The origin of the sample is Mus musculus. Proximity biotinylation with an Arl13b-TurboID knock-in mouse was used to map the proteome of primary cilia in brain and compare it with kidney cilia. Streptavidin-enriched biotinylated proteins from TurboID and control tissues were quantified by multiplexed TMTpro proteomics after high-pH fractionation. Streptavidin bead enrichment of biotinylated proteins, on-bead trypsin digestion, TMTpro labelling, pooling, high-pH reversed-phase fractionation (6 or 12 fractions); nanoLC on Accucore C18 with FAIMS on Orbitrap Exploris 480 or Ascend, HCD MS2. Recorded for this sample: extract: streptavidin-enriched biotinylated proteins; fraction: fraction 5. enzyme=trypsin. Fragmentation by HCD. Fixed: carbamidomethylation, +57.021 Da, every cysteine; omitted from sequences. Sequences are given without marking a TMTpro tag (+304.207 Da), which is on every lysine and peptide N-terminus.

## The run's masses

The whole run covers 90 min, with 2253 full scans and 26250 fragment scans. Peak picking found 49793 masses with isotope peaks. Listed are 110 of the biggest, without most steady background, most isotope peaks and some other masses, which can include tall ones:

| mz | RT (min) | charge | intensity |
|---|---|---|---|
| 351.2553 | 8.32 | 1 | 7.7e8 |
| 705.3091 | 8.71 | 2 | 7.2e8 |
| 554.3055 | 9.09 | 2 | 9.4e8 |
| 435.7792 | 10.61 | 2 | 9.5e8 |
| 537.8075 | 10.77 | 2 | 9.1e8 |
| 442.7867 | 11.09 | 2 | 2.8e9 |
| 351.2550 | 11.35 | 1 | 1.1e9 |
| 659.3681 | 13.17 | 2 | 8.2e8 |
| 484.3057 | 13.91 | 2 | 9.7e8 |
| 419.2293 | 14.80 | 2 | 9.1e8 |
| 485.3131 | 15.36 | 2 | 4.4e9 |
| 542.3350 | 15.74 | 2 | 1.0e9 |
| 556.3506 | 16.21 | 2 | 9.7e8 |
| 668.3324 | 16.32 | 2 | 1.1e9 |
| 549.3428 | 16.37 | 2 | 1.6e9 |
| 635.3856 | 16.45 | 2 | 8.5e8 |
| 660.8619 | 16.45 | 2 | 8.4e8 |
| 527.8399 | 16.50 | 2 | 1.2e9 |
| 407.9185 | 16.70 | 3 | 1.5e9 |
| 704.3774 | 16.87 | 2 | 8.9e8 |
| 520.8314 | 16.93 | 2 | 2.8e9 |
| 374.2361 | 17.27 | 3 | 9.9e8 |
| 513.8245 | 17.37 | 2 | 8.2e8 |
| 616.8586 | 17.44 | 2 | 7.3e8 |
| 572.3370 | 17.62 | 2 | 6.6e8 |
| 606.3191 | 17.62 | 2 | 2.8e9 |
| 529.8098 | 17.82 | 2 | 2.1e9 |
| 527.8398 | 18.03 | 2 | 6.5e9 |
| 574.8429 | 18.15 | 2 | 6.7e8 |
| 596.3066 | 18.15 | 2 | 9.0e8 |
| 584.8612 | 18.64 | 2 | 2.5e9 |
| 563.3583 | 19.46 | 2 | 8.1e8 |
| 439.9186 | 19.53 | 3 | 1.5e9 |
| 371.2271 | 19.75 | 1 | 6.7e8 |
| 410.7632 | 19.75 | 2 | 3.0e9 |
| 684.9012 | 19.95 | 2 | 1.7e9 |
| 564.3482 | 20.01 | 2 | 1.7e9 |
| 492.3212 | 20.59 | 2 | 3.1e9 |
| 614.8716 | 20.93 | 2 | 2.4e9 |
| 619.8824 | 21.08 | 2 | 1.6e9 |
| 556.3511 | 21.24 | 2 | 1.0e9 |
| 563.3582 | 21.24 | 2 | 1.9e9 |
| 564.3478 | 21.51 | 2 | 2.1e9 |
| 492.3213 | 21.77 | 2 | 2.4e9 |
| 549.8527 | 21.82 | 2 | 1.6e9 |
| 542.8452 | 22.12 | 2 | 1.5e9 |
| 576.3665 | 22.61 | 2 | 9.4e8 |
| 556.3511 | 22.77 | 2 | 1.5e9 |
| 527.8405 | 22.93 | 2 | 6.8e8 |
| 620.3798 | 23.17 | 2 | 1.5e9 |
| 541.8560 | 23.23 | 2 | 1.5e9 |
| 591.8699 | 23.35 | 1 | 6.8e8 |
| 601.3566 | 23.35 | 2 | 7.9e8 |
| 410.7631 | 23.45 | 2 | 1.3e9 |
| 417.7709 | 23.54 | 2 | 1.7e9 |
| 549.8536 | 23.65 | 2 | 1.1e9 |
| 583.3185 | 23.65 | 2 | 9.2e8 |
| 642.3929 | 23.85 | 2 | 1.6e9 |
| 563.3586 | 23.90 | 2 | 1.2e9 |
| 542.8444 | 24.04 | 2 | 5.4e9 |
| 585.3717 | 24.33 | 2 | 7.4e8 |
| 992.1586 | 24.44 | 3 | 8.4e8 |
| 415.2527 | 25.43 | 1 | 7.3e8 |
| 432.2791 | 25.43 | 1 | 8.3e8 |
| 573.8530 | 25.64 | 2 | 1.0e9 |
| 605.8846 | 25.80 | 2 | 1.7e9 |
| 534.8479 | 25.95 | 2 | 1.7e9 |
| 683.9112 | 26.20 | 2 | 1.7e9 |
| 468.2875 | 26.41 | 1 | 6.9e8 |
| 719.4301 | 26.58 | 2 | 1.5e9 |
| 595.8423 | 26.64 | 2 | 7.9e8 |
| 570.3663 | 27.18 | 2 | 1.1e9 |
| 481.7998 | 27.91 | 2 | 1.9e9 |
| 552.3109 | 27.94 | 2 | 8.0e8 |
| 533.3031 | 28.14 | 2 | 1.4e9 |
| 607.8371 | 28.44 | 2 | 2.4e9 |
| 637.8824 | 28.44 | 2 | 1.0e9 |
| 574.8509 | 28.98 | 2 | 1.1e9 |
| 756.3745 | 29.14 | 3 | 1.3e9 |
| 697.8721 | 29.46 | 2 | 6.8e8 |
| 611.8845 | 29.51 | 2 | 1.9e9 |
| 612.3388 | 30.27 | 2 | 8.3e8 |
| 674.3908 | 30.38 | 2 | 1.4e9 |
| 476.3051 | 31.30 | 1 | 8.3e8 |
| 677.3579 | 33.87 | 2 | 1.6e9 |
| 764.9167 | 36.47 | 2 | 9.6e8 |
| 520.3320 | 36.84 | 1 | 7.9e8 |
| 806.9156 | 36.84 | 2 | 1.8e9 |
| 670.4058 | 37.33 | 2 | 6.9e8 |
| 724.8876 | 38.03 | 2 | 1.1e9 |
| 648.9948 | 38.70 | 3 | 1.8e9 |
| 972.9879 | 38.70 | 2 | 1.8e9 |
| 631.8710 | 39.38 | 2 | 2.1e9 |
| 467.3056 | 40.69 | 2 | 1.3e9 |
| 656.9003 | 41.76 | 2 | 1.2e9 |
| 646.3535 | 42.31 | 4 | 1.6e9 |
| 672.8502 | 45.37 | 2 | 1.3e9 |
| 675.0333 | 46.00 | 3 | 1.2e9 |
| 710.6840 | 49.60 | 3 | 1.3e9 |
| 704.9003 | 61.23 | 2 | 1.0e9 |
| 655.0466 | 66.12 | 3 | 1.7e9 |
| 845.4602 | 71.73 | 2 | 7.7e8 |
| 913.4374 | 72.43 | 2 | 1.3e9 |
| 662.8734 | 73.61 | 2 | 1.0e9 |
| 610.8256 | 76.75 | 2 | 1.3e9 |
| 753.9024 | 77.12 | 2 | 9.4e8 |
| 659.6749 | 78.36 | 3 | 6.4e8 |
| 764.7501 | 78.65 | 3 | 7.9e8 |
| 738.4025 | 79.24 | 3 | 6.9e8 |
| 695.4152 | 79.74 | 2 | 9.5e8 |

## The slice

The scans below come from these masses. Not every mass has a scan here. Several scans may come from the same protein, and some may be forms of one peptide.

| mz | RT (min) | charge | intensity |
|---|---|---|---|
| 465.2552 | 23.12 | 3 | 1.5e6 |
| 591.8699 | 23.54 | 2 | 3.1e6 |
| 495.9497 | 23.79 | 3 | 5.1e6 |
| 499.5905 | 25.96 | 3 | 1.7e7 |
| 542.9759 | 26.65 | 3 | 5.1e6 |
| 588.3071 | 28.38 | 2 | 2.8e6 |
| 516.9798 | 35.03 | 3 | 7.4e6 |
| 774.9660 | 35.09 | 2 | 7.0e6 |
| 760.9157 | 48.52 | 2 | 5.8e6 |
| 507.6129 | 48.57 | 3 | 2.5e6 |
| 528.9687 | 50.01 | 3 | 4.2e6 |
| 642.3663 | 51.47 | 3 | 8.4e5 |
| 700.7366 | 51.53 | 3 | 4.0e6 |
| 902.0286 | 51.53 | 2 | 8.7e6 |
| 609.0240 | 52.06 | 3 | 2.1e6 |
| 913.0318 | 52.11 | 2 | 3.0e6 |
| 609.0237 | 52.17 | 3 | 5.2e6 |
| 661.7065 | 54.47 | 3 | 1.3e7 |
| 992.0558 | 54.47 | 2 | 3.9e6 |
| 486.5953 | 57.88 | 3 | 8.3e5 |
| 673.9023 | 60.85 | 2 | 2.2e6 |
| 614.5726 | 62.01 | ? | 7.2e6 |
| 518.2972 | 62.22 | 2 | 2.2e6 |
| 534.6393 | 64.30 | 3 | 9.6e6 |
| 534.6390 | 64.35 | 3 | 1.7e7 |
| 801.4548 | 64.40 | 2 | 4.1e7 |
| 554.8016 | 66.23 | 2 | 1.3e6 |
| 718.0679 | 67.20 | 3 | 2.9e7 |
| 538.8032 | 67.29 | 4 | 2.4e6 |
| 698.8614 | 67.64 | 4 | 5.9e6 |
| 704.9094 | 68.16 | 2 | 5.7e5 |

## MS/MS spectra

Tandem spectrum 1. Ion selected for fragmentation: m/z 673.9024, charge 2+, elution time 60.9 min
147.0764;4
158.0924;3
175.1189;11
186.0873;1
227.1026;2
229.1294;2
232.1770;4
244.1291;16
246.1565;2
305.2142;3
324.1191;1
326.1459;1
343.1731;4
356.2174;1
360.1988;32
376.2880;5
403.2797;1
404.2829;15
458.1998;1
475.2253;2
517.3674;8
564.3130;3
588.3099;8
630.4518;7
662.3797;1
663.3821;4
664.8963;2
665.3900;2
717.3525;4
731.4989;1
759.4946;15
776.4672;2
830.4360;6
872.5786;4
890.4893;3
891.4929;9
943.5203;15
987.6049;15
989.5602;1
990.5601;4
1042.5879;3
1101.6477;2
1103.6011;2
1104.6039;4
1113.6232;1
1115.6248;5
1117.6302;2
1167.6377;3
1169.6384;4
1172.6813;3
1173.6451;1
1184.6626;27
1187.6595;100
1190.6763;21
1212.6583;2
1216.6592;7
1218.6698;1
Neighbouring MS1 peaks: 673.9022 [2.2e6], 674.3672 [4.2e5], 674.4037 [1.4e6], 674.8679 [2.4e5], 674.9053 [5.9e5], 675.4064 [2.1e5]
Peak annotations: 158.0924: y(1)-NH3, 175.1189: y(1), 186.0873: internal NA, 229.1294: y(2)-NH3, 246.1565: y(2), 305.2142: tag ion, 343.1731: y(3)-NH3, 356.2174: internal ILE, 360.1988: y(3), 376.2880: a(1), 404.2829: b(1), 458.1998: y(4)-NH3, 475.2253: y(4), 517.3674: b(2), 588.3099: y(5), 630.4518: b(3), 664.8963: p-H2O^2, 665.3900: p-NH3^2, 717.3525: y(6), 731.4989: a(4), 759.4946: b(4), 830.4360: y(7), 872.5786: b(5), 943.5203: y(8), 987.6049: b(6), 1101.6477: b(7), 1172.6813: b(8)
Matches: {"VILEIDNAR": 0.99}

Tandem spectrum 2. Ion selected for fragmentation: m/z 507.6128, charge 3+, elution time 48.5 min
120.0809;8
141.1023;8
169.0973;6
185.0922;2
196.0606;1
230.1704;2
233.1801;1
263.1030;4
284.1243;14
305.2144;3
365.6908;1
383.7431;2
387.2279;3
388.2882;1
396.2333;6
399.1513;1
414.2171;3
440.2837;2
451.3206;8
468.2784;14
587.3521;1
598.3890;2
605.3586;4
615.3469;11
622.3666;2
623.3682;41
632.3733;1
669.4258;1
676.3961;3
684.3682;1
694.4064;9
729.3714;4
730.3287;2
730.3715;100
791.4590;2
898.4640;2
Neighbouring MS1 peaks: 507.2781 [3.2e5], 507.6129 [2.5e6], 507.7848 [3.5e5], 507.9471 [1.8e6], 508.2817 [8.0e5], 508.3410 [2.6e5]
Peak annotations: 120.0809: immonium F, 141.1023: internal PA-CO, 169.0973: internal PA, 263.1030: internal FD, 284.1243: internal DPA, 305.2144: tag ion, 396.2333: y(5)^2, 399.1513: internal DPAN(deam), 440.2837: a(1), 451.3206: y(1), 468.2784: b(1), 587.3521: a(2), 605.3586: y(3)-H2O, 615.3469: b(2), 623.3682: y(3), 676.3961: y(4)-H2O, 694.4064: y(4), 730.3715: b(3), 791.4590: y(5), 898.4640: b(5)
Matches: {"YFDPAN(deam)GK": 0.98}

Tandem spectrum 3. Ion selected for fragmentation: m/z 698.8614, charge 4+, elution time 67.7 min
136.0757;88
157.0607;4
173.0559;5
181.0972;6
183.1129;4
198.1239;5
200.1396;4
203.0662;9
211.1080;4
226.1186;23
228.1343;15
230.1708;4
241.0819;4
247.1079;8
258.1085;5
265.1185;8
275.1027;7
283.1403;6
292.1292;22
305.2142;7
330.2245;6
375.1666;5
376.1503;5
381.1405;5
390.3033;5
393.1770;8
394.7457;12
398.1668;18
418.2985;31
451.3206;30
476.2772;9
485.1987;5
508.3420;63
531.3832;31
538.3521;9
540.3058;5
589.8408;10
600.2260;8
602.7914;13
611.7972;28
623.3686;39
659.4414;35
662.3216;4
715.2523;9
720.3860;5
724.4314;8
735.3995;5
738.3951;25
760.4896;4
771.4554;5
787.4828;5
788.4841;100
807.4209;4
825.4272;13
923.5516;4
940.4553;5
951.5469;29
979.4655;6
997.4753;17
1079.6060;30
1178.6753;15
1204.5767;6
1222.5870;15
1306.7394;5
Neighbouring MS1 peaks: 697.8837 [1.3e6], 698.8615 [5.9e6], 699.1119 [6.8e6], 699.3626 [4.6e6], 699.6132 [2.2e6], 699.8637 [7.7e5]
Peak annotations: 136.0757: immonium Y, 173.0559: internal GD, 198.1239: internal PQ-CO, 200.1396: internal QV-CO, 203.0662: internal DS, 226.1186: internal PQ, 228.1343: internal QV, 247.1079: internal YT-H2O, 258.1085: internal QE, 265.1185: internal YT, 283.1403: internal PQG, 292.1292: internal YQ, 305.2142: tag ion, 375.1666: internal QYT-H2O, 390.3033: a(1), 393.1770: internal QYT, 398.1668: internal PQGD, 418.2985: b(1), 451.3206: y(1), 485.1987: internal PQGDS, 508.3420: y(2), 531.3832: b(2), 600.2260: internal PQGDSD, 602.7914: y(9)-H2O^2, 611.7972: y(9)^2, 623.3686: y(3), 659.4414: b(3), 662.3216: y(10)^2, 720.3860: y(4)-H2O, 738.3951: y(4), 760.4896: a(4), 771.4554: b(4)-NH3, 788.4841: b(4), 807.4209: y(5)-H2O, 825.4272: y(5), 923.5516: a(5), 940.4553: y(6), 951.5469: b(5), 979.4655: y(7)-H2O, 997.4753: y(7), 1079.6060: b(6), 1178.6753: b(7), 1204.5767: y(9)-H2O, 1222.5870: y(9), 1306.7394: b(8)
Matches: {"ILQEYQVQYTPQGDSDDGK": 0.99}

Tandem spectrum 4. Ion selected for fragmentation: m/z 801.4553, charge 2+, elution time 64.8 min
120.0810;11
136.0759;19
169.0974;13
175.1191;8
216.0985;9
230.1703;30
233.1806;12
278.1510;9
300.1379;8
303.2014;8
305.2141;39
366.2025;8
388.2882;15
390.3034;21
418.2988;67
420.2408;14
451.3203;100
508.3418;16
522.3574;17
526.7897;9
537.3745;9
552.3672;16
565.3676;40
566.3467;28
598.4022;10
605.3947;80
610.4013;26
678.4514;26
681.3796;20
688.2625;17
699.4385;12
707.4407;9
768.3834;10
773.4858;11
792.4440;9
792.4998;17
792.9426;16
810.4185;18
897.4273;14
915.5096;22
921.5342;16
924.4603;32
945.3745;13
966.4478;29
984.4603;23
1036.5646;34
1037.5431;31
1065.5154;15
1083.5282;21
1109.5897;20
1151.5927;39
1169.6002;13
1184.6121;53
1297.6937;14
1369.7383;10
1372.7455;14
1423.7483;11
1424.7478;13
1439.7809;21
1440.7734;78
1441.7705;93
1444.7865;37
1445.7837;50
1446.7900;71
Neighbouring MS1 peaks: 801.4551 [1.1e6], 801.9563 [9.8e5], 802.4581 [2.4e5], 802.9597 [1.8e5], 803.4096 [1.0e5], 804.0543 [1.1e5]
Peak annotations: 120.0810: immonium F, 305.2141: tag ion, 390.3034: a(1), 418.2988: b(1), 451.3203: y(1), 537.3745: a(2), 565.3676: b(2), 566.3467: y(2), 678.4514: b(3), 681.3796: y(3), 792.4440: p-H2O^2, 792.4998: b(4), 792.9426: p-NH3^2, 810.4185: y(4), 921.5342: b(5), 924.4603: y(5), 1036.5646: b(6), 1037.5431: y(6), 1151.5927: b(7), 1184.6121: y(7)
Matches: {"LFLNEDDK": 0.99}

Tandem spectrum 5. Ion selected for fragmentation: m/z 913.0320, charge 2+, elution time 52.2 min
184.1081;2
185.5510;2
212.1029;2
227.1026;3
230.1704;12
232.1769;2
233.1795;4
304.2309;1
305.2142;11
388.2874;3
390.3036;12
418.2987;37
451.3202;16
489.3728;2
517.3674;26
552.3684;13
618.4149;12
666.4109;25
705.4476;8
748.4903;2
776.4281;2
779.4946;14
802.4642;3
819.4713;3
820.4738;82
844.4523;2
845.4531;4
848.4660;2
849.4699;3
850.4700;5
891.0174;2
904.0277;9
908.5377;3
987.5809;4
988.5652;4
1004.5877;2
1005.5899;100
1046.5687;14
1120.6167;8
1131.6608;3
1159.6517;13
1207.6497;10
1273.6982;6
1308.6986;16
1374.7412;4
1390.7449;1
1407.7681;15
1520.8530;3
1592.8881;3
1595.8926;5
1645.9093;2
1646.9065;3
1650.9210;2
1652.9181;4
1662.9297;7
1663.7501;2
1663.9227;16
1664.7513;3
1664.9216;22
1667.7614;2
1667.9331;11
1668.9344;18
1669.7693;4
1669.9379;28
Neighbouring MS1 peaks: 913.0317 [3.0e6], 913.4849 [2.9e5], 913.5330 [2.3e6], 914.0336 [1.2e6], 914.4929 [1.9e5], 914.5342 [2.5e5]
Peak annotations: 227.1026: internal PE, 305.2142: tag ion, 390.3036: a(1), 418.2987: b(1), 451.3202: y(1), 489.3728: a(2), 517.3674: b(2), 552.3684: y(2), 618.4149: b(3), 666.4109: y(3), 705.4476: b(4), 779.4946: y(4), 802.4642: b(5)-H2O, 820.4738: b(5), 904.0277: p-H2O^2, 908.5377: y(5), 987.5809: y(6)-H2O, 988.5652: y(6)-NH3, 1005.5899: y(6), 1046.5687: b(7), 1120.6167: y(7), 1131.6608: a(8), 1159.6517: b(8), 1207.6497: y(8), 1273.6982: b(9), 1308.6986: y(9), 1374.7412: b(10), 1390.7449: y(10)-NH3, 1407.7681: y(10)
Matches: {"LVTSDPEINTK": 0.99}

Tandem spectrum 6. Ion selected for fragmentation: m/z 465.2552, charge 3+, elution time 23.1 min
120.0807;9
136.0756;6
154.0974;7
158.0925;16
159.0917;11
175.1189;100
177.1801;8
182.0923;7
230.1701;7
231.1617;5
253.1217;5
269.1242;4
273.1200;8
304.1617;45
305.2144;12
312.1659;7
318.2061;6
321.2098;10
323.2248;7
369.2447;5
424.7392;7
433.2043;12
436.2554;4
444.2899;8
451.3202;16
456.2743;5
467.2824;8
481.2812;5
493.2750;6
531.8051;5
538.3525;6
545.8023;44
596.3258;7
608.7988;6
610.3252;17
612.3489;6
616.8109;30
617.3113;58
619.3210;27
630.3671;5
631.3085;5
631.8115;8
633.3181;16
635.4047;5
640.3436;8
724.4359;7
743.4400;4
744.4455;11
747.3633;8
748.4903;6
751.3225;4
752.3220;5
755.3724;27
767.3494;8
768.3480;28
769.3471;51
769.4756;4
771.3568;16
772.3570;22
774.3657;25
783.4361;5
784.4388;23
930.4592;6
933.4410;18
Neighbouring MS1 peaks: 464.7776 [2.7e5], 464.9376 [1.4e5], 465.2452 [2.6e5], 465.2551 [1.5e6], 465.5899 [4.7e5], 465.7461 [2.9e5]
Peak annotations: 158.0925: y(1)-NH3, 159.0917: immonium W, 175.1189: y(1), 231.1617: b(1)^2, 304.1617: y(2), 305.2144: tag ion, 424.7392: b(4)^2, 433.2043: y(3), 481.2812: b(5)^2, 545.8023: b(6)^2, 610.3252: b(7)^2, 630.3671: b(2)-NH3, 633.3181: y(5), 747.3633: y(6), 933.4410: y(7)
Matches: {"RWNSIEER": 0.99}

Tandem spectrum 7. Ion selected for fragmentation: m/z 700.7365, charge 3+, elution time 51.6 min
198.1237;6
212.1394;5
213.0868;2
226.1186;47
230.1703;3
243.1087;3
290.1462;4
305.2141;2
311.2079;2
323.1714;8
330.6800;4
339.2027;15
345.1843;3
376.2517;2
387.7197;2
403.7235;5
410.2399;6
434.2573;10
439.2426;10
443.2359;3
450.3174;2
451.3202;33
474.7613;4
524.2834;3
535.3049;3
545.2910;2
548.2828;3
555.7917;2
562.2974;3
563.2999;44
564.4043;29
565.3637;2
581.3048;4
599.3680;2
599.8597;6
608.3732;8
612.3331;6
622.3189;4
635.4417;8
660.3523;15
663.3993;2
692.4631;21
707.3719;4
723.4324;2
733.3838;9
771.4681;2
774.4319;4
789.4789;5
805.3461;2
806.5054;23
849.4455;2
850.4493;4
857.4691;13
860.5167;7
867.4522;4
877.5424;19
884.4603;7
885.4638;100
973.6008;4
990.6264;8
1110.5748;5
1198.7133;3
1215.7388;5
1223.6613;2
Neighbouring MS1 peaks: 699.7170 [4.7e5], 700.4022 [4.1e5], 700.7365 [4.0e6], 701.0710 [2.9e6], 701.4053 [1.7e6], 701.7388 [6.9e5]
Peak annotations: 198.1237: internal PQ-CO, 226.1186: internal PQ, 243.1087: internal ANG, 305.2141: tag ion, 323.1714: internal PPQ, 339.2027: internal PQL, 410.2399: internal PQLA, 434.2573: b(1), 451.3202: y(1), 524.2834: internal PQLAN, 535.3049: a(2), 545.2910: b(2)-H2O, 548.2828: internal PPQPQ, 563.2999: b(2), 564.4043: y(2), 581.3048: internal PQLANG, 599.8597: y(9)-NH3^2, 608.3732: y(9)^2, 635.4417: y(3), 660.3523: b(3), 692.4631: y(4), 789.4789: y(5)-NH3, 806.5054: y(5), 857.4691: a(5), 860.5167: y(6)-NH3, 867.4522: b(5)-H2O, 877.5424: y(6), 885.4638: b(5), 973.6008: y(7)-NH3, 990.6264: y(7), 1110.5748: b(7), 1198.7133: y(9)-NH3, 1215.7388: y(9), 1223.6613: b(8)
Matches: {"EEPPQPQLANGALK": 0.99}

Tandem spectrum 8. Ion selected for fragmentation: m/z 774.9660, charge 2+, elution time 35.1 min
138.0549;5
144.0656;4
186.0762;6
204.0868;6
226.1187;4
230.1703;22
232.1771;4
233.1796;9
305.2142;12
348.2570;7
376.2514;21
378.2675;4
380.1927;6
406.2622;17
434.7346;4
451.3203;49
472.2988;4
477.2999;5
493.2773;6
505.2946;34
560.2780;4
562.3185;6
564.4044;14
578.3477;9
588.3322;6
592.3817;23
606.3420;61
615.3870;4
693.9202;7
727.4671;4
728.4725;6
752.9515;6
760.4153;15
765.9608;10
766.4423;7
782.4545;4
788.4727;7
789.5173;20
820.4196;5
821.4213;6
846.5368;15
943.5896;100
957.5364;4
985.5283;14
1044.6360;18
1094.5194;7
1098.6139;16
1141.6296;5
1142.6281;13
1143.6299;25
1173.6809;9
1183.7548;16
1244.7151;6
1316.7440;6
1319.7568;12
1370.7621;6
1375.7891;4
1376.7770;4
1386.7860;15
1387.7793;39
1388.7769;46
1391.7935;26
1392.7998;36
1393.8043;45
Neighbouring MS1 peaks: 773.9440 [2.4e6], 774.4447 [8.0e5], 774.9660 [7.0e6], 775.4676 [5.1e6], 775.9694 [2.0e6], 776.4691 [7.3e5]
Peak annotations: 226.1187: internal PQ, 305.2142: tag ion, 348.2570: a(1), 376.2514: b(1), 380.1927: internal PGPQ, 451.3203: y(1), 472.2988: y(6)^2, 477.2999: a(2), 493.2773: internal PGPQI, 505.2946: b(2), 564.4044: y(2), 578.3477: a(3), 588.3322: b(3)-H2O, 606.3420: b(3), 760.4153: b(5), 765.9608: p-H2O^2, 789.5173: y(4), 846.5368: y(5), 943.5896: y(6), 957.5364: a(7), 985.5283: b(7), 1044.6360: y(7), 1098.6139: b(8), 1173.6809: y(8)
Matches: {"AETPGPQIK": 0.99}

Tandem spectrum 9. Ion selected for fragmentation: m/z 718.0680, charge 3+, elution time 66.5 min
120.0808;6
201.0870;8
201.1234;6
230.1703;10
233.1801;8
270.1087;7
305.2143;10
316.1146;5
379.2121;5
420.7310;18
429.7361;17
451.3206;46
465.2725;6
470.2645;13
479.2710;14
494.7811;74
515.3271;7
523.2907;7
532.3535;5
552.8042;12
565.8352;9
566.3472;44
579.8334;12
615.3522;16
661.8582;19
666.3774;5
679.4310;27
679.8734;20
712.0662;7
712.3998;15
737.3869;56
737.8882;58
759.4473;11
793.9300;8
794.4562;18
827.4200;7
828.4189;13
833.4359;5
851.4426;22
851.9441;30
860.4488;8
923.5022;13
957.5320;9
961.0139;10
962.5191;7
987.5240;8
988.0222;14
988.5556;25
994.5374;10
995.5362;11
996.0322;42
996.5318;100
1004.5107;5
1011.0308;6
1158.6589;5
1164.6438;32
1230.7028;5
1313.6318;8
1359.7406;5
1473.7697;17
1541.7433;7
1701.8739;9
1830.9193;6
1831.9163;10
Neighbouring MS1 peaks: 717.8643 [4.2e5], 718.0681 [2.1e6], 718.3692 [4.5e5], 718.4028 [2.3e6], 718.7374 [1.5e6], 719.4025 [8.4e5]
Peak annotations: 120.0808: immonium F, 201.0870: internal AE, 270.1087: internal PDG, 305.2143: tag ion, 316.1146: internal AED, 451.3206: y(1), 494.7811: b(6)^2, 515.3271: b(2)-NH3, 523.2907: b(7)^2, 532.3535: b(2), 566.3472: y(2), 579.8334: b(8)^2, 615.3522: b(9)^2, 679.4310: y(3), 679.8734: b(10)^2, 712.0662: p-H2O^3, 712.3998: p-NH3^3, 737.3869: b(11)^2, 737.8882: b(11)^2 M+1, 759.4473: b(4)-NH3, 793.9300: b(12)^2, 794.4562: y(4), 851.4426: b(13)^2, 851.9441: b(13)^2 M+1, 923.5022: y(5), 988.5556: b(6), 994.5374: y(6), 995.5362: y(6) M+1, 1158.6589: b(8), 1164.6438: y(8), 1473.7697: b(11), 1701.8739: b(13)
Matches: {"ARPFPDGLAEDIDK": 0.99}

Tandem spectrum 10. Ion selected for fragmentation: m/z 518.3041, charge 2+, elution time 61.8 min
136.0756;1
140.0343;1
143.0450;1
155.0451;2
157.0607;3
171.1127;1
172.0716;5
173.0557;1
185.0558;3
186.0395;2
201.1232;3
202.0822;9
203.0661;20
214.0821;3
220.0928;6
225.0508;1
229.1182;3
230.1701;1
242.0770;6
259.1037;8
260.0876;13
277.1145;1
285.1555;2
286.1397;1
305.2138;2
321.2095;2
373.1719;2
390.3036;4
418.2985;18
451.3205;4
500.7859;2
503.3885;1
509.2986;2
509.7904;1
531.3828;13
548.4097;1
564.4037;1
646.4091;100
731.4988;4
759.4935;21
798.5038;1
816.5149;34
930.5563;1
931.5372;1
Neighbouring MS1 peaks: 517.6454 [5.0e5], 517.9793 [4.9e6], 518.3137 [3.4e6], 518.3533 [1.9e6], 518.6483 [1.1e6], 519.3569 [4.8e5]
Peak annotations: 171.1127: internal IG, 172.0716: internal GN, 201.1232: internal ID-CO, 202.0822: y(2)-H2O, 203.0661: y(2)-NH3, 220.0928: y(2), 229.1182: internal ID, 259.1037: y(3)-H2O, 260.0876: y(3)-NH3, 277.1145: y(3), 285.1555: internal IGN, 286.1397: internal DIG, 305.2138: tag ion, 373.1719: y(4)-NH3, 390.3036: a(1), 418.2985: b(1), 503.3885: a(2), 509.2986: p-H2O^2, 509.7904: p-NH3^2, 531.3828: b(2), 646.4091: b(3), 731.4988: a(4), 759.4935: b(4), 798.5038: b(5)-H2O, 816.5149: b(5), 930.5563: b(6)
Matches: {"LIDIGNS": 0.99}

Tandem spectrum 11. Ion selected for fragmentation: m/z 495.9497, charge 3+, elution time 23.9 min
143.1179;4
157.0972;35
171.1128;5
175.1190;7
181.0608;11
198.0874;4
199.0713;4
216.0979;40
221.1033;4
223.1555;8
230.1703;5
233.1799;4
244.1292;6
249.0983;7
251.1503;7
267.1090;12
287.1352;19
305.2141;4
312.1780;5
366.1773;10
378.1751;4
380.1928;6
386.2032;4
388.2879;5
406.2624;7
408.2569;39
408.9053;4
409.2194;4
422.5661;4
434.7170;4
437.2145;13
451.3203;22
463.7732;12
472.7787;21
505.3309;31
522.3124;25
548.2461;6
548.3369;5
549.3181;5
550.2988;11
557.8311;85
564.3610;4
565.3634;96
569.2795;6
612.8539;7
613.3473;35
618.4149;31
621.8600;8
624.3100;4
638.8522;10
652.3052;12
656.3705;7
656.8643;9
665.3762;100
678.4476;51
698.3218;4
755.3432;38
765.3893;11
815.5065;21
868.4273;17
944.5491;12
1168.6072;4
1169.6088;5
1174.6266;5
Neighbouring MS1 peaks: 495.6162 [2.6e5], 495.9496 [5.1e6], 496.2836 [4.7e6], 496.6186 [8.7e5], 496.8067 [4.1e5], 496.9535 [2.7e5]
Peak annotations: 175.1190: y(1), 305.2141: tag ion, 312.1780: y(2), 378.1751: y(6)^2, 406.2624: b(1), 434.7170: y(7)^2, 505.3309: b(2), 569.2795: y(4), 618.4149: b(3), 656.3705: b(9)^2, 698.3218: y(5), 755.3432: y(6), 868.4273: y(7)
Matches: {"TVIIGEQEHR": 0.99}

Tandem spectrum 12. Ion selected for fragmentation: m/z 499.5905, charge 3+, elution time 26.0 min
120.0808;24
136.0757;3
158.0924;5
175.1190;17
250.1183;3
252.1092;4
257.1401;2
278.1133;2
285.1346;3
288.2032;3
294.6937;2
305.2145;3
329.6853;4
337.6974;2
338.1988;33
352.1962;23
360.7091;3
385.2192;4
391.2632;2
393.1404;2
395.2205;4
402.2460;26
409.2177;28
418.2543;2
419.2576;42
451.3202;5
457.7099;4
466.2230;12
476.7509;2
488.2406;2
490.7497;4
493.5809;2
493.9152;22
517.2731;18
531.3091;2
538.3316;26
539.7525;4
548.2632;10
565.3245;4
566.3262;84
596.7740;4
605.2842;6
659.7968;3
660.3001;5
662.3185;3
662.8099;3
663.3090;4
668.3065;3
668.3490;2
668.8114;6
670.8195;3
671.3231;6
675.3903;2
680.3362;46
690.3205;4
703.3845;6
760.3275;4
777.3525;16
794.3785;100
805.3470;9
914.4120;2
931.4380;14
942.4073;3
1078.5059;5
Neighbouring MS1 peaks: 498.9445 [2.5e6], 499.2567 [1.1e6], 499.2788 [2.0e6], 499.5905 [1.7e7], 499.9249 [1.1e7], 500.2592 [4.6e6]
Peak annotations: 120.0808: immonium F, 136.0757: immonium Y, 158.0924: y(1)-NH3, 175.1190: y(1), 250.1183: internal NY-CO, 252.1092: internal HN, 257.1401: internal FH-CO, 278.1133: internal NY, 285.1346: internal FH, 288.2032: y(2), 305.2145: tag ion, 352.1962: b(3)^2, 385.2192: y(3)-NH3, 391.2632: a(1), 393.1404: internal NYD, 402.2460: y(3), 409.2177: b(4)^2, 419.2576: b(1), 457.7099: y(7)-NH3^2, 466.2230: y(7)^2, 490.7497: b(5)^2, 493.9152: p-NH3^3, 517.2731: y(4), 538.3316: a(2), 539.7525: y(8)^2, 548.2632: b(6)^2, 566.3262: b(2), 596.7740: b(7)-NH3^2, 605.2842: b(7)^2, 663.3090: y(5)-NH3, 675.3903: a(3), 680.3362: y(5), 703.3845: b(3), 777.3525: y(6)-NH3, 794.3785: y(6), 914.4120: y(7)-NH3, 931.4380: y(7), 1078.5059: y(8)
Matches: {"NFHNYDNLR": 0.99}

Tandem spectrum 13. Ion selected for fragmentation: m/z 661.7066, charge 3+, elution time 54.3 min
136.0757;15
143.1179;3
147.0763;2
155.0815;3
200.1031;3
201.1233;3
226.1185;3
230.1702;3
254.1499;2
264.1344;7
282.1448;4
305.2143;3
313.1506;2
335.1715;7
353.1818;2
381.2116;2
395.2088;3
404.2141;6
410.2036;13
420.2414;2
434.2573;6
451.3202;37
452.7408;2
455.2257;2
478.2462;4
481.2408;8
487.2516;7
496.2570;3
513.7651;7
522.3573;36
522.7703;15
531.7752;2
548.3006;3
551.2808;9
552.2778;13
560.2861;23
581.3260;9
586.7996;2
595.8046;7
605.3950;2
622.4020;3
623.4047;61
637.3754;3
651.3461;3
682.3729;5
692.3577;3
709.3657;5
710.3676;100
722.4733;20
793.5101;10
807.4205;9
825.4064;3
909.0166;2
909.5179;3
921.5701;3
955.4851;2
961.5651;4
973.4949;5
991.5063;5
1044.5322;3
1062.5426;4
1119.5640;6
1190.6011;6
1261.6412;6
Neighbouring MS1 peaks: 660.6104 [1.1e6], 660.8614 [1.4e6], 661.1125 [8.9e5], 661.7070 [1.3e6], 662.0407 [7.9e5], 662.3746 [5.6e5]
Peak annotations: 200.1031: internal AGA, 201.1233: internal VT, 264.1344: internal PPS-H2O, 282.1448: internal PPS, 305.2143: tag ion, 313.1506: internal PSAG, 353.1818: internal PPSA, 410.2036: internal PPSAG, 434.2573: b(1), 451.3202: y(1), 455.2257: internal PSAGAA, 481.2408: internal PPSAGA, 522.3573: y(2), 581.3260: b(2), 605.3950: y(3)-H2O, 623.4047: y(3), 637.3754: y(11)^2, 682.3729: a(3), 692.3577: b(3)-H2O, 710.3676: b(3), 722.4733: y(4), 793.5101: y(5), 807.4205: b(4), 921.5701: y(7), 973.4949: b(6)-H2O, 991.5063: b(6), 1044.5322: b(7)-H2O, 1062.5426: b(7), 1119.5640: b(8), 1190.6011: b(9), 1261.6412: b(10)
Matches: {"EFEPPSAGAAVTAK": 0.99}

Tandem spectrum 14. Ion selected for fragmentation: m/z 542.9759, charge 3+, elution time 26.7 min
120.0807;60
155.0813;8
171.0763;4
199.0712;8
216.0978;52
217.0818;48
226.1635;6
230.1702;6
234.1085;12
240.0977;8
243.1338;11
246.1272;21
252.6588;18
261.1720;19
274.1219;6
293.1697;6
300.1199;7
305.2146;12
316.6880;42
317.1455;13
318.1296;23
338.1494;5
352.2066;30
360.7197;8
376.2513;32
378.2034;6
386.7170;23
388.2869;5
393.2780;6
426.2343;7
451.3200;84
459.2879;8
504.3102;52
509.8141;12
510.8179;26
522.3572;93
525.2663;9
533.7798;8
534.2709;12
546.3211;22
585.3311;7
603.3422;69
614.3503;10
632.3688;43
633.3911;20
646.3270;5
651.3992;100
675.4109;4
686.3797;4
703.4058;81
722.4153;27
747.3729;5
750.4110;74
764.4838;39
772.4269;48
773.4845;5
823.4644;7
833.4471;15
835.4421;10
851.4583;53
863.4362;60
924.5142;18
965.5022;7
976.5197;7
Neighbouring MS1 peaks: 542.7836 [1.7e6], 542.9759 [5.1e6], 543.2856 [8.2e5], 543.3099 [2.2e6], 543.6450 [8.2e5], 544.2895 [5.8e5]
Peak annotations: 226.1635: y(1)^2, 243.1338: internal IE, 246.1272: internal CI-CO, 274.1219: internal CI, 305.2146: tag ion, 376.2513: b(1), 451.3200: y(1), 504.3102: b(2), 522.3572: y(2), 632.3688: b(3), 633.3911: y(3)-H2O, 651.3992: y(3), 675.4109: a(4), 686.3797: b(4)-NH3, 703.4058: b(4), 764.4838: y(4), 835.4421: a(5), 863.4362: b(5), 924.5142: y(5), 976.5197: b(6)
Matches: {"AQQACIEAK": 0.99}

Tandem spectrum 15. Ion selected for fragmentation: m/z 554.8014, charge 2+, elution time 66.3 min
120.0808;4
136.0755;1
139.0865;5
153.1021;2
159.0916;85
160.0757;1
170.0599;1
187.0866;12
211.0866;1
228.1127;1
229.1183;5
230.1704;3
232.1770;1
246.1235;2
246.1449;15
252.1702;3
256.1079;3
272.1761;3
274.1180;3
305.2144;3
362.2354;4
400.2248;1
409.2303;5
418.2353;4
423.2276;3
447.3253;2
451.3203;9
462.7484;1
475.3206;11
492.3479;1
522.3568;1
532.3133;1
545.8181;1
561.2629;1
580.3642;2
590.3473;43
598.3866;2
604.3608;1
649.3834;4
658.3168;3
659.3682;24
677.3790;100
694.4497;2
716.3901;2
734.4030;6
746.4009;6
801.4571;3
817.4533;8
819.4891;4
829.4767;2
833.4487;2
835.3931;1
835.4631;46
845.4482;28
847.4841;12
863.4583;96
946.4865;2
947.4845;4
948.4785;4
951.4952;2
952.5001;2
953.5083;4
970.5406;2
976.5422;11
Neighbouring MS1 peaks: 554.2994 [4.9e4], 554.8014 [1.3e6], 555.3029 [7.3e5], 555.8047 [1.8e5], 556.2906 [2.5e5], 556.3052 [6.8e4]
Peak annotations: 159.0916: immonium W, 229.1183: y(2)-NH3, 246.1235: internal SW-CO, 246.1449: y(2), 256.1079: internal SW-H2O, 274.1180: internal SW, 305.2144: tag ion, 362.2354: b(1), 447.3253: a(2), 475.3206: b(2), 590.3473: b(3), 649.3834: a(4), 659.3682: b(4)-H2O, 677.3790: b(4), 835.4631: a(5), 845.4482: b(5)-H2O, 863.4583: b(5), 976.5422: b(6)
Matches: {"GIDSWIN": 0.98}

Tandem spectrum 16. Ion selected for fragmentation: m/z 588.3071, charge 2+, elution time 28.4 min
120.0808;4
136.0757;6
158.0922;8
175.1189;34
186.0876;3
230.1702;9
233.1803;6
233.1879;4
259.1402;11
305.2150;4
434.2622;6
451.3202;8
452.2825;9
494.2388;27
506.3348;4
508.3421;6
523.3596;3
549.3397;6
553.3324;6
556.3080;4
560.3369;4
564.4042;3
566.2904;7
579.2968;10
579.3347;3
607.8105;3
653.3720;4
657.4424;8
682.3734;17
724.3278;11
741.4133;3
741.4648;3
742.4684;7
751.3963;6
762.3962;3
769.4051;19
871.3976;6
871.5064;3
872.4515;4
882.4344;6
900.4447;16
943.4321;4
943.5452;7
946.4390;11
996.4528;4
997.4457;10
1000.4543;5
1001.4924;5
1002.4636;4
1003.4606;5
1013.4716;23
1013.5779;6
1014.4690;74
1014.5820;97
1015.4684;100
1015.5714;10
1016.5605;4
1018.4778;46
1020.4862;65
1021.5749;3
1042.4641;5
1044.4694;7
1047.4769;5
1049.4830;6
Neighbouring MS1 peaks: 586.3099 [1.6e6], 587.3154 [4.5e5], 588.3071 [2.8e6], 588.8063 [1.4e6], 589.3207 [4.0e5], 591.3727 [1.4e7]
Peak annotations: 120.0808: immonium F, 158.0922: y(1)-NH3, 175.1189: y(1), 259.1402: y(2)-NH3, 305.2150: tag ion, 452.2825: b(1), 494.2388: y(4), 553.3324: b(2), 579.2968: p-H2O^2, 682.3734: b(3), 724.3278: y(6), 741.4133: a(4), 751.3963: b(4)-H2O, 769.4051: b(4), 872.4515: a(5), 882.4344: b(5)-H2O, 900.4447: b(5), 1001.4924: b(6)
Matches: {"FTESMTR": 0.99}

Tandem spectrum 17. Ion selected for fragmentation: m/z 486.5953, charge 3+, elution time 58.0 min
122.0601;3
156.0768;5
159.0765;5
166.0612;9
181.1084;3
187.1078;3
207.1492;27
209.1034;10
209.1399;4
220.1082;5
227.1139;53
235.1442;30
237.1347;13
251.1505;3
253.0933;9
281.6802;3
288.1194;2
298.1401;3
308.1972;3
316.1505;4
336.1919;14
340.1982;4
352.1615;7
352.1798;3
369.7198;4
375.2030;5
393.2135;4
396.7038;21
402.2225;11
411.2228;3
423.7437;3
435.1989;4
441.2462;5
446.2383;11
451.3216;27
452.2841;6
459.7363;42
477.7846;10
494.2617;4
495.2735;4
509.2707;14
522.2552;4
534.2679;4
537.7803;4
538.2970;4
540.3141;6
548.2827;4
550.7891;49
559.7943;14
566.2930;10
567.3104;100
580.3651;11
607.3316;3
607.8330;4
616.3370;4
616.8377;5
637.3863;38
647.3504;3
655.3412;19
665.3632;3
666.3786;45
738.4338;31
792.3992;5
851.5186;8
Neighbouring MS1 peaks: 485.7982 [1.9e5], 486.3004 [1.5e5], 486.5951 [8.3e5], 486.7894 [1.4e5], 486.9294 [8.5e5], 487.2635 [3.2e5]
Peak annotations: 209.1034: y(2)-H2O, 209.1399: internal VH-CO, 227.1139: y(2), 237.1347: internal VH, 251.1505: internal LH, 253.0933: internal HD, 298.1401: internal DVT-H2O, 316.1505: internal DVT, 340.1982: y(3), 352.1615: internal DVH, 393.2135: b(4)-H2O^2, 396.7038: y(7)^2, 402.2225: b(4)^2, 441.2462: y(4), 446.2383: y(8)^2, 452.2841: b(1), 459.7363: b(5)^2, 509.2707: b(6)^2, 540.3141: y(5), 550.7891: b(7)-H2O^2, 559.7943: b(7)^2, 567.3104: b(2), 607.3316: b(8)-H2O^2, 607.8330: b(8)-H2O^2 M+1, 616.3370: b(8)^2, 616.8377: b(8)^2 M+1, 655.3412: y(6), 666.3786: b(3), 792.3992: y(7)
Matches: {"FDVHDVTLHA": 0.99}

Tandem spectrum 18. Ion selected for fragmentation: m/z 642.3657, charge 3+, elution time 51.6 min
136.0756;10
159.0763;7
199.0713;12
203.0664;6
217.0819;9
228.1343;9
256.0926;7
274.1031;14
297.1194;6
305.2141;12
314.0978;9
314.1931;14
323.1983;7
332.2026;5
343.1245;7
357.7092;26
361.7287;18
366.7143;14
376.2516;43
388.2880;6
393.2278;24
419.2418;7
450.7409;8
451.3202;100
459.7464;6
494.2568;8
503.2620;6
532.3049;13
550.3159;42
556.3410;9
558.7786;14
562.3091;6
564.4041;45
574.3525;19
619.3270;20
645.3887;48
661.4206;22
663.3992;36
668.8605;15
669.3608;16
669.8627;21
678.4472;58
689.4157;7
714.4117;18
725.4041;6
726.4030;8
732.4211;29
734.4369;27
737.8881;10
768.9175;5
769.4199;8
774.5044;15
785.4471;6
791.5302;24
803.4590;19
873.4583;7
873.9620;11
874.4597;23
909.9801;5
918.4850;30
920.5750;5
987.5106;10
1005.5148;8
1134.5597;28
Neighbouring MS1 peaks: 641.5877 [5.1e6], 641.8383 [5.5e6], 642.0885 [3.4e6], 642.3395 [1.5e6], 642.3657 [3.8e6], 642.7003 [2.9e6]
Peak annotations: 159.0763: internal AS, 199.0713: internal SE-H2O, 203.0664: internal DS, 217.0819: internal SE, 228.1343: internal LN, 256.0926: internal SAD-H2O, 274.1031: internal SAD, 305.2141: tag ion, 376.2516: b(1), 451.3202: y(1), 556.3410: b(3)-H2O, 564.4041: y(2), 574.3525: b(3), 645.3887: b(4), 661.4206: y(3)-NH3, 678.4472: y(3), 714.4117: b(5)-H2O, 732.4211: b(5), 774.5044: y(4)-NH3, 785.4471: b(6)-H2O, 791.5302: y(4), 803.4590: b(6), 918.4850: b(7), 920.5750: y(5), 987.5106: b(8)-H2O, 1005.5148: b(8), 1134.5597: b(9)
Matches: {"APTASADSELNLK": 0.99}

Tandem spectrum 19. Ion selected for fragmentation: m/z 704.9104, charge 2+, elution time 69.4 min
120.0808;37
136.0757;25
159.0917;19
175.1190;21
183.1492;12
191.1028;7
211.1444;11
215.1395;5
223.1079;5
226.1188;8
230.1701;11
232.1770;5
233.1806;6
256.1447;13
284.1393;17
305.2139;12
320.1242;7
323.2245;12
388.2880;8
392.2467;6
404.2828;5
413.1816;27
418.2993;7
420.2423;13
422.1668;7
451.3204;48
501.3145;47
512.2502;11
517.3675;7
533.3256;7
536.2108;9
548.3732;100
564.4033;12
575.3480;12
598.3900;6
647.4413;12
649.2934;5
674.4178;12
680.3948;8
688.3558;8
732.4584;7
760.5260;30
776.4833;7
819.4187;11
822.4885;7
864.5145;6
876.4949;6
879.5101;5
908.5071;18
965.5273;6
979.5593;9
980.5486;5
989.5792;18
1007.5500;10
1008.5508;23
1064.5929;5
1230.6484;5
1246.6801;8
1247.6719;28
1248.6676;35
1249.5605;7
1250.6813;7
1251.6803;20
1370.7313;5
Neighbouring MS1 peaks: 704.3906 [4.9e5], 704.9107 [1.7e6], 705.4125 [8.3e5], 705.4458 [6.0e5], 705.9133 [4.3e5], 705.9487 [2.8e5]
Peak annotations: 120.0808: immonium F, 175.1190: y(1), 305.2139: tag ion, 392.2467: a(1), 420.2423: b(1), 501.3145: y(5), 533.3256: b(2), 680.3948: b(3), 876.4949: y(8), 908.5071: b(5), 965.5273: b(6), 989.5792: y(9), 1064.5929: b(7)
Matches: {"DIFIDGVVAR": 0.99}

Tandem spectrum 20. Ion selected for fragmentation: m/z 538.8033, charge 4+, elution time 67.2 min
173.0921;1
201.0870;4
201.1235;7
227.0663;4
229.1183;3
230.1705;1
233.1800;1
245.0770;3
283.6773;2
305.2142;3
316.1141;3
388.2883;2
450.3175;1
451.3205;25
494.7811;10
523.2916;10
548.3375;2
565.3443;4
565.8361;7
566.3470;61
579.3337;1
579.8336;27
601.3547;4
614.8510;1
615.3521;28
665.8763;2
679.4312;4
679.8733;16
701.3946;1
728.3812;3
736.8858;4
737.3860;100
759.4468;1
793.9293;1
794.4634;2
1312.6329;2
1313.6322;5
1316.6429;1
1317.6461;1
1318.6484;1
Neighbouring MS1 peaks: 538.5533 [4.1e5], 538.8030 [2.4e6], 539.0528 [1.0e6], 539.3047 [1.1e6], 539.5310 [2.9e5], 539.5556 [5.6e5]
Same neutral mass as scan 9, in a different charge state. The peaks in common include that scan's b(9)^2, b(10)^2, b(11)^2, b(12)^2, y(1), y(2), y(3) and y(4).
Peak annotations: 173.0921: internal AE-CO, 201.0870: internal AE, 201.1235: internal DI-CO, 227.0663: internal ED-H2O, 229.1183: internal DI, 245.0770: internal ED, 283.6773: y(2)^2, 305.2142: tag ion, 316.1141: internal AED, 451.3205: y(1), 494.7811: b(6)^2, 523.2916: b(7)^2, 548.3375: y(2)-H2O, 566.3470: y(2), 579.8336: b(8)^2, 615.3521: b(9)^2, 679.4312: y(3), 679.8733: b(10)^2, 728.3812: b(11)-H2O^2, 737.3860: b(11)^2, 759.4468: b(4)-NH3, 793.9293: b(12)^2, 794.4634: y(4)
Matches: {"ARPFPDGLAEDIDK": 0.99}

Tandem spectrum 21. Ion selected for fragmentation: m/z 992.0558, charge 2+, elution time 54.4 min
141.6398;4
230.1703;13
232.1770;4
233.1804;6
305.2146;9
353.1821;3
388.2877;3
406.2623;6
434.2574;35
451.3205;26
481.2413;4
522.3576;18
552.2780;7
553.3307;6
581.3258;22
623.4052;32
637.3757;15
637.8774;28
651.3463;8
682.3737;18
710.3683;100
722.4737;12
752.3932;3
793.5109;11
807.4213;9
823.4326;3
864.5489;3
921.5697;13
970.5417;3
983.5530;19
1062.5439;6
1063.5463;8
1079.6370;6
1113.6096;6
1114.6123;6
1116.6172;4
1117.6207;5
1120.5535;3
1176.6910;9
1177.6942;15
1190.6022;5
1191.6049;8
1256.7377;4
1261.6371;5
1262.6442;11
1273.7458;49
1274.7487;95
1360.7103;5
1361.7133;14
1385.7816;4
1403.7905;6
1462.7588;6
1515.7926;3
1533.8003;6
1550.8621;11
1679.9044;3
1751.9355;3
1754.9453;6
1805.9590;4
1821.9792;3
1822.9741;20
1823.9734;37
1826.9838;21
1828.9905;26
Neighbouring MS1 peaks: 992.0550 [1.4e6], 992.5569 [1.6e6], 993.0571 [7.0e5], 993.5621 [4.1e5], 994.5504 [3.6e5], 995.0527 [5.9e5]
Same neutral mass as scan 13, at another charge and at about the same time. The peaks in common include that scan's b(10), y(1), y(2), y(3), y(4), y(5), y(7) and y(11)^2.
Peak annotations: 305.2146: tag ion, 353.1821: internal PPSA, 406.2623: a(1), 434.2574: b(1), 451.3205: y(1), 481.2413: internal PPSAGA, 522.3576: y(2), 553.3307: a(2), 581.3258: b(2), 623.4052: y(3), 637.3757: y(11)^2, 682.3737: a(3), 710.3683: b(3), 722.4737: y(4), 793.5109: y(5), 807.4213: b(4), 864.5489: y(6), 921.5697: y(7), 1062.5439: b(7), 1079.6370: y(9), 1176.6910: y(10), 1190.6022: b(9), 1261.6371: b(10), 1273.7458: y(11), 1360.7103: b(11)
Matches: {"EFEPPSAGAAVTAK": 0.99}

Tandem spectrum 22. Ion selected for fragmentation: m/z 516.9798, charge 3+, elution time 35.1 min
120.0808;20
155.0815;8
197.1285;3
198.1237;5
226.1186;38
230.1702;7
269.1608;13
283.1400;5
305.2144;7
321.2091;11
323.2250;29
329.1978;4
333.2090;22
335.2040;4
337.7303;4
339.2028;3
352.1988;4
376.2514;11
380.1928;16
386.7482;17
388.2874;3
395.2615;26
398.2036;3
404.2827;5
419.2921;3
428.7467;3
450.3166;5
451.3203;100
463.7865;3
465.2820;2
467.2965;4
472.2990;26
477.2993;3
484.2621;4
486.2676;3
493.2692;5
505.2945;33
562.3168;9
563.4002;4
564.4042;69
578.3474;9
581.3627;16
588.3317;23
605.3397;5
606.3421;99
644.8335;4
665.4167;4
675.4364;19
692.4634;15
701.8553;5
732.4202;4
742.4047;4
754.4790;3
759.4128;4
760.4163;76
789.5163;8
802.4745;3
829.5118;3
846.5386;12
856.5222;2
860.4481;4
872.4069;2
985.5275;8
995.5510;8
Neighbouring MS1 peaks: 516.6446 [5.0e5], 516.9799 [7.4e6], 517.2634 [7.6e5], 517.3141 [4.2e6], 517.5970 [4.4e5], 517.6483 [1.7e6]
Same neutral mass as scan 8, in a different charge state and at about the same time. Shared peaks include scan 8's b(3), b(5), b(7), y(1), y(2), y(4), y(5) and y(6)^2.
Peak annotations: 155.0815: internal PG, 198.1237: internal PQ-CO, 226.1186: internal PQ, 283.1400: internal GPQ, 305.2144: tag ion, 339.2028: internal PQI, 376.2514: b(1), 380.1928: internal PGPQ, 386.7482: y(4)-NH3^2, 395.2615: y(4)^2, 451.3203: y(1), 463.7865: y(6)-NH3^2, 472.2990: y(6)^2, 477.2993: a(2), 505.2945: b(2), 564.4042: y(2), 578.3474: a(3), 588.3317: b(3)-H2O, 606.3421: b(3), 675.4364: y(3)-NH3, 692.4634: y(3), 732.4202: a(5), 742.4047: b(5)-H2O, 760.4163: b(5), 789.5163: y(4), 829.5118: y(5)-NH3, 846.5386: y(5), 985.5275: b(7)
Matches: {"AETPGPQIK": 0.99}

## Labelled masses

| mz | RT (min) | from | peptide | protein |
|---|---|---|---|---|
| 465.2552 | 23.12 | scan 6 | RWNSIEER | Stub1 |
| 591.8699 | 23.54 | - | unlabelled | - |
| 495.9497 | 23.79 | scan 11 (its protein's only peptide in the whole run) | TVIIGEQEHR | Atcay (rests on one peptide) |
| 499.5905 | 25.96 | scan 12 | NFHNYDNLR | Gls (or a close relative) |
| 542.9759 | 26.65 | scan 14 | AQQACIEAK | Stub1 |
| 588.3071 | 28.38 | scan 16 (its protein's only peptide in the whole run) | FTESMTR | Slc7a10 (rests on one peptide) |
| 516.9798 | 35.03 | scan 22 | AETPGPQIK | Nudc |
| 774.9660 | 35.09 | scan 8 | AETPGPQIK | Nudc |
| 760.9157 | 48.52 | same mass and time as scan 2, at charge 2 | YFDPAN(deam)GK | Eef2 |
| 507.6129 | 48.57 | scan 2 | YFDPAN(deam)GK | Eef2 |
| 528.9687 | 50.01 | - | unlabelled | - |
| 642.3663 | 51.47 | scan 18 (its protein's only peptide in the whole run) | APTASADSELNLK | Efhd1 (rests on one peptide) |
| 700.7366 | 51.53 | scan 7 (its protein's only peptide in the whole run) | EEPPQPQLANGALK | Rab5if (rests on one peptide) |
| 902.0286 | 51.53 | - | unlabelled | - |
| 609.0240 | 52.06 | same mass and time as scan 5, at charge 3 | LVTSDPEINTK | Nudc |
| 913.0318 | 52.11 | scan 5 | LVTSDPEINTK | Nudc |
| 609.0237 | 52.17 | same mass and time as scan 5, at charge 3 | LVTSDPEINTK | Nudc |
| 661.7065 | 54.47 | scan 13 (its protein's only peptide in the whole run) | EFEPPSAGAAVTAK | Lnpk (rests on one peptide) |
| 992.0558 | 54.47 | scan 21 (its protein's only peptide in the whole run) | EFEPPSAGAAVTAK | Lnpk (rests on one peptide) |
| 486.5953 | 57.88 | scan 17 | FDVHDVTLHA | Eef2 |
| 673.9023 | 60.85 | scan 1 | VILEIDNAR | - |
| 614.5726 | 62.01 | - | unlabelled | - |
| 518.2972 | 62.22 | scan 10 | LIDIGNS | Kif2a |
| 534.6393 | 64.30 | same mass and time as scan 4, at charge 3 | LFLNEDDK | Gls |
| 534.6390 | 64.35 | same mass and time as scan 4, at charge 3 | LFLNEDDK | Gls |
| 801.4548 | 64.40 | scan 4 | LFLNEDDK | Gls |
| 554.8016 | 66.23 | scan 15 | GIDSWIN | Rasal1 |
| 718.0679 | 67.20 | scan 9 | ARPFPDGLAEDIDK | Eef2 |
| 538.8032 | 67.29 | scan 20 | ARPFPDGLAEDIDK | Eef2 |
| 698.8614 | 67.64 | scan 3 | ILQEYQVQYTPQGDSDDGK | Gls |
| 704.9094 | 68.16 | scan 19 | DIFIDGVVAR | Dis3l2 |

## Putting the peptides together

- Scans 2, 9, 17 and 20: 3 peptides of Elongation factor 2 (Eef2, P58252). These scans cover residues 265-272, 606-619 and 702-711 of its 858 residues.
- Scans 3, 4 and 12: 3 peptides of Glutaminase kidney isoform, mitochondrial (Gls, D3Z7P3). These scans cover residues 326-333, 531-539 and 643-661 of its 674 residues. 1 of the peptides could also come from a close relative.
- Scans 5, 8 and 22: 2 peptides of Nuclear migration protein nudC (Nudc, O35685). These scans cover residues 97-105 and 258-268 of its 332 residues.
- Scans 6 and 14: 2 peptides of E3 ubiquitin-protein ligase CHIP (Stub1, Q9WUD1). These scans cover residues 147-154 and 196-204 of its 304 residues.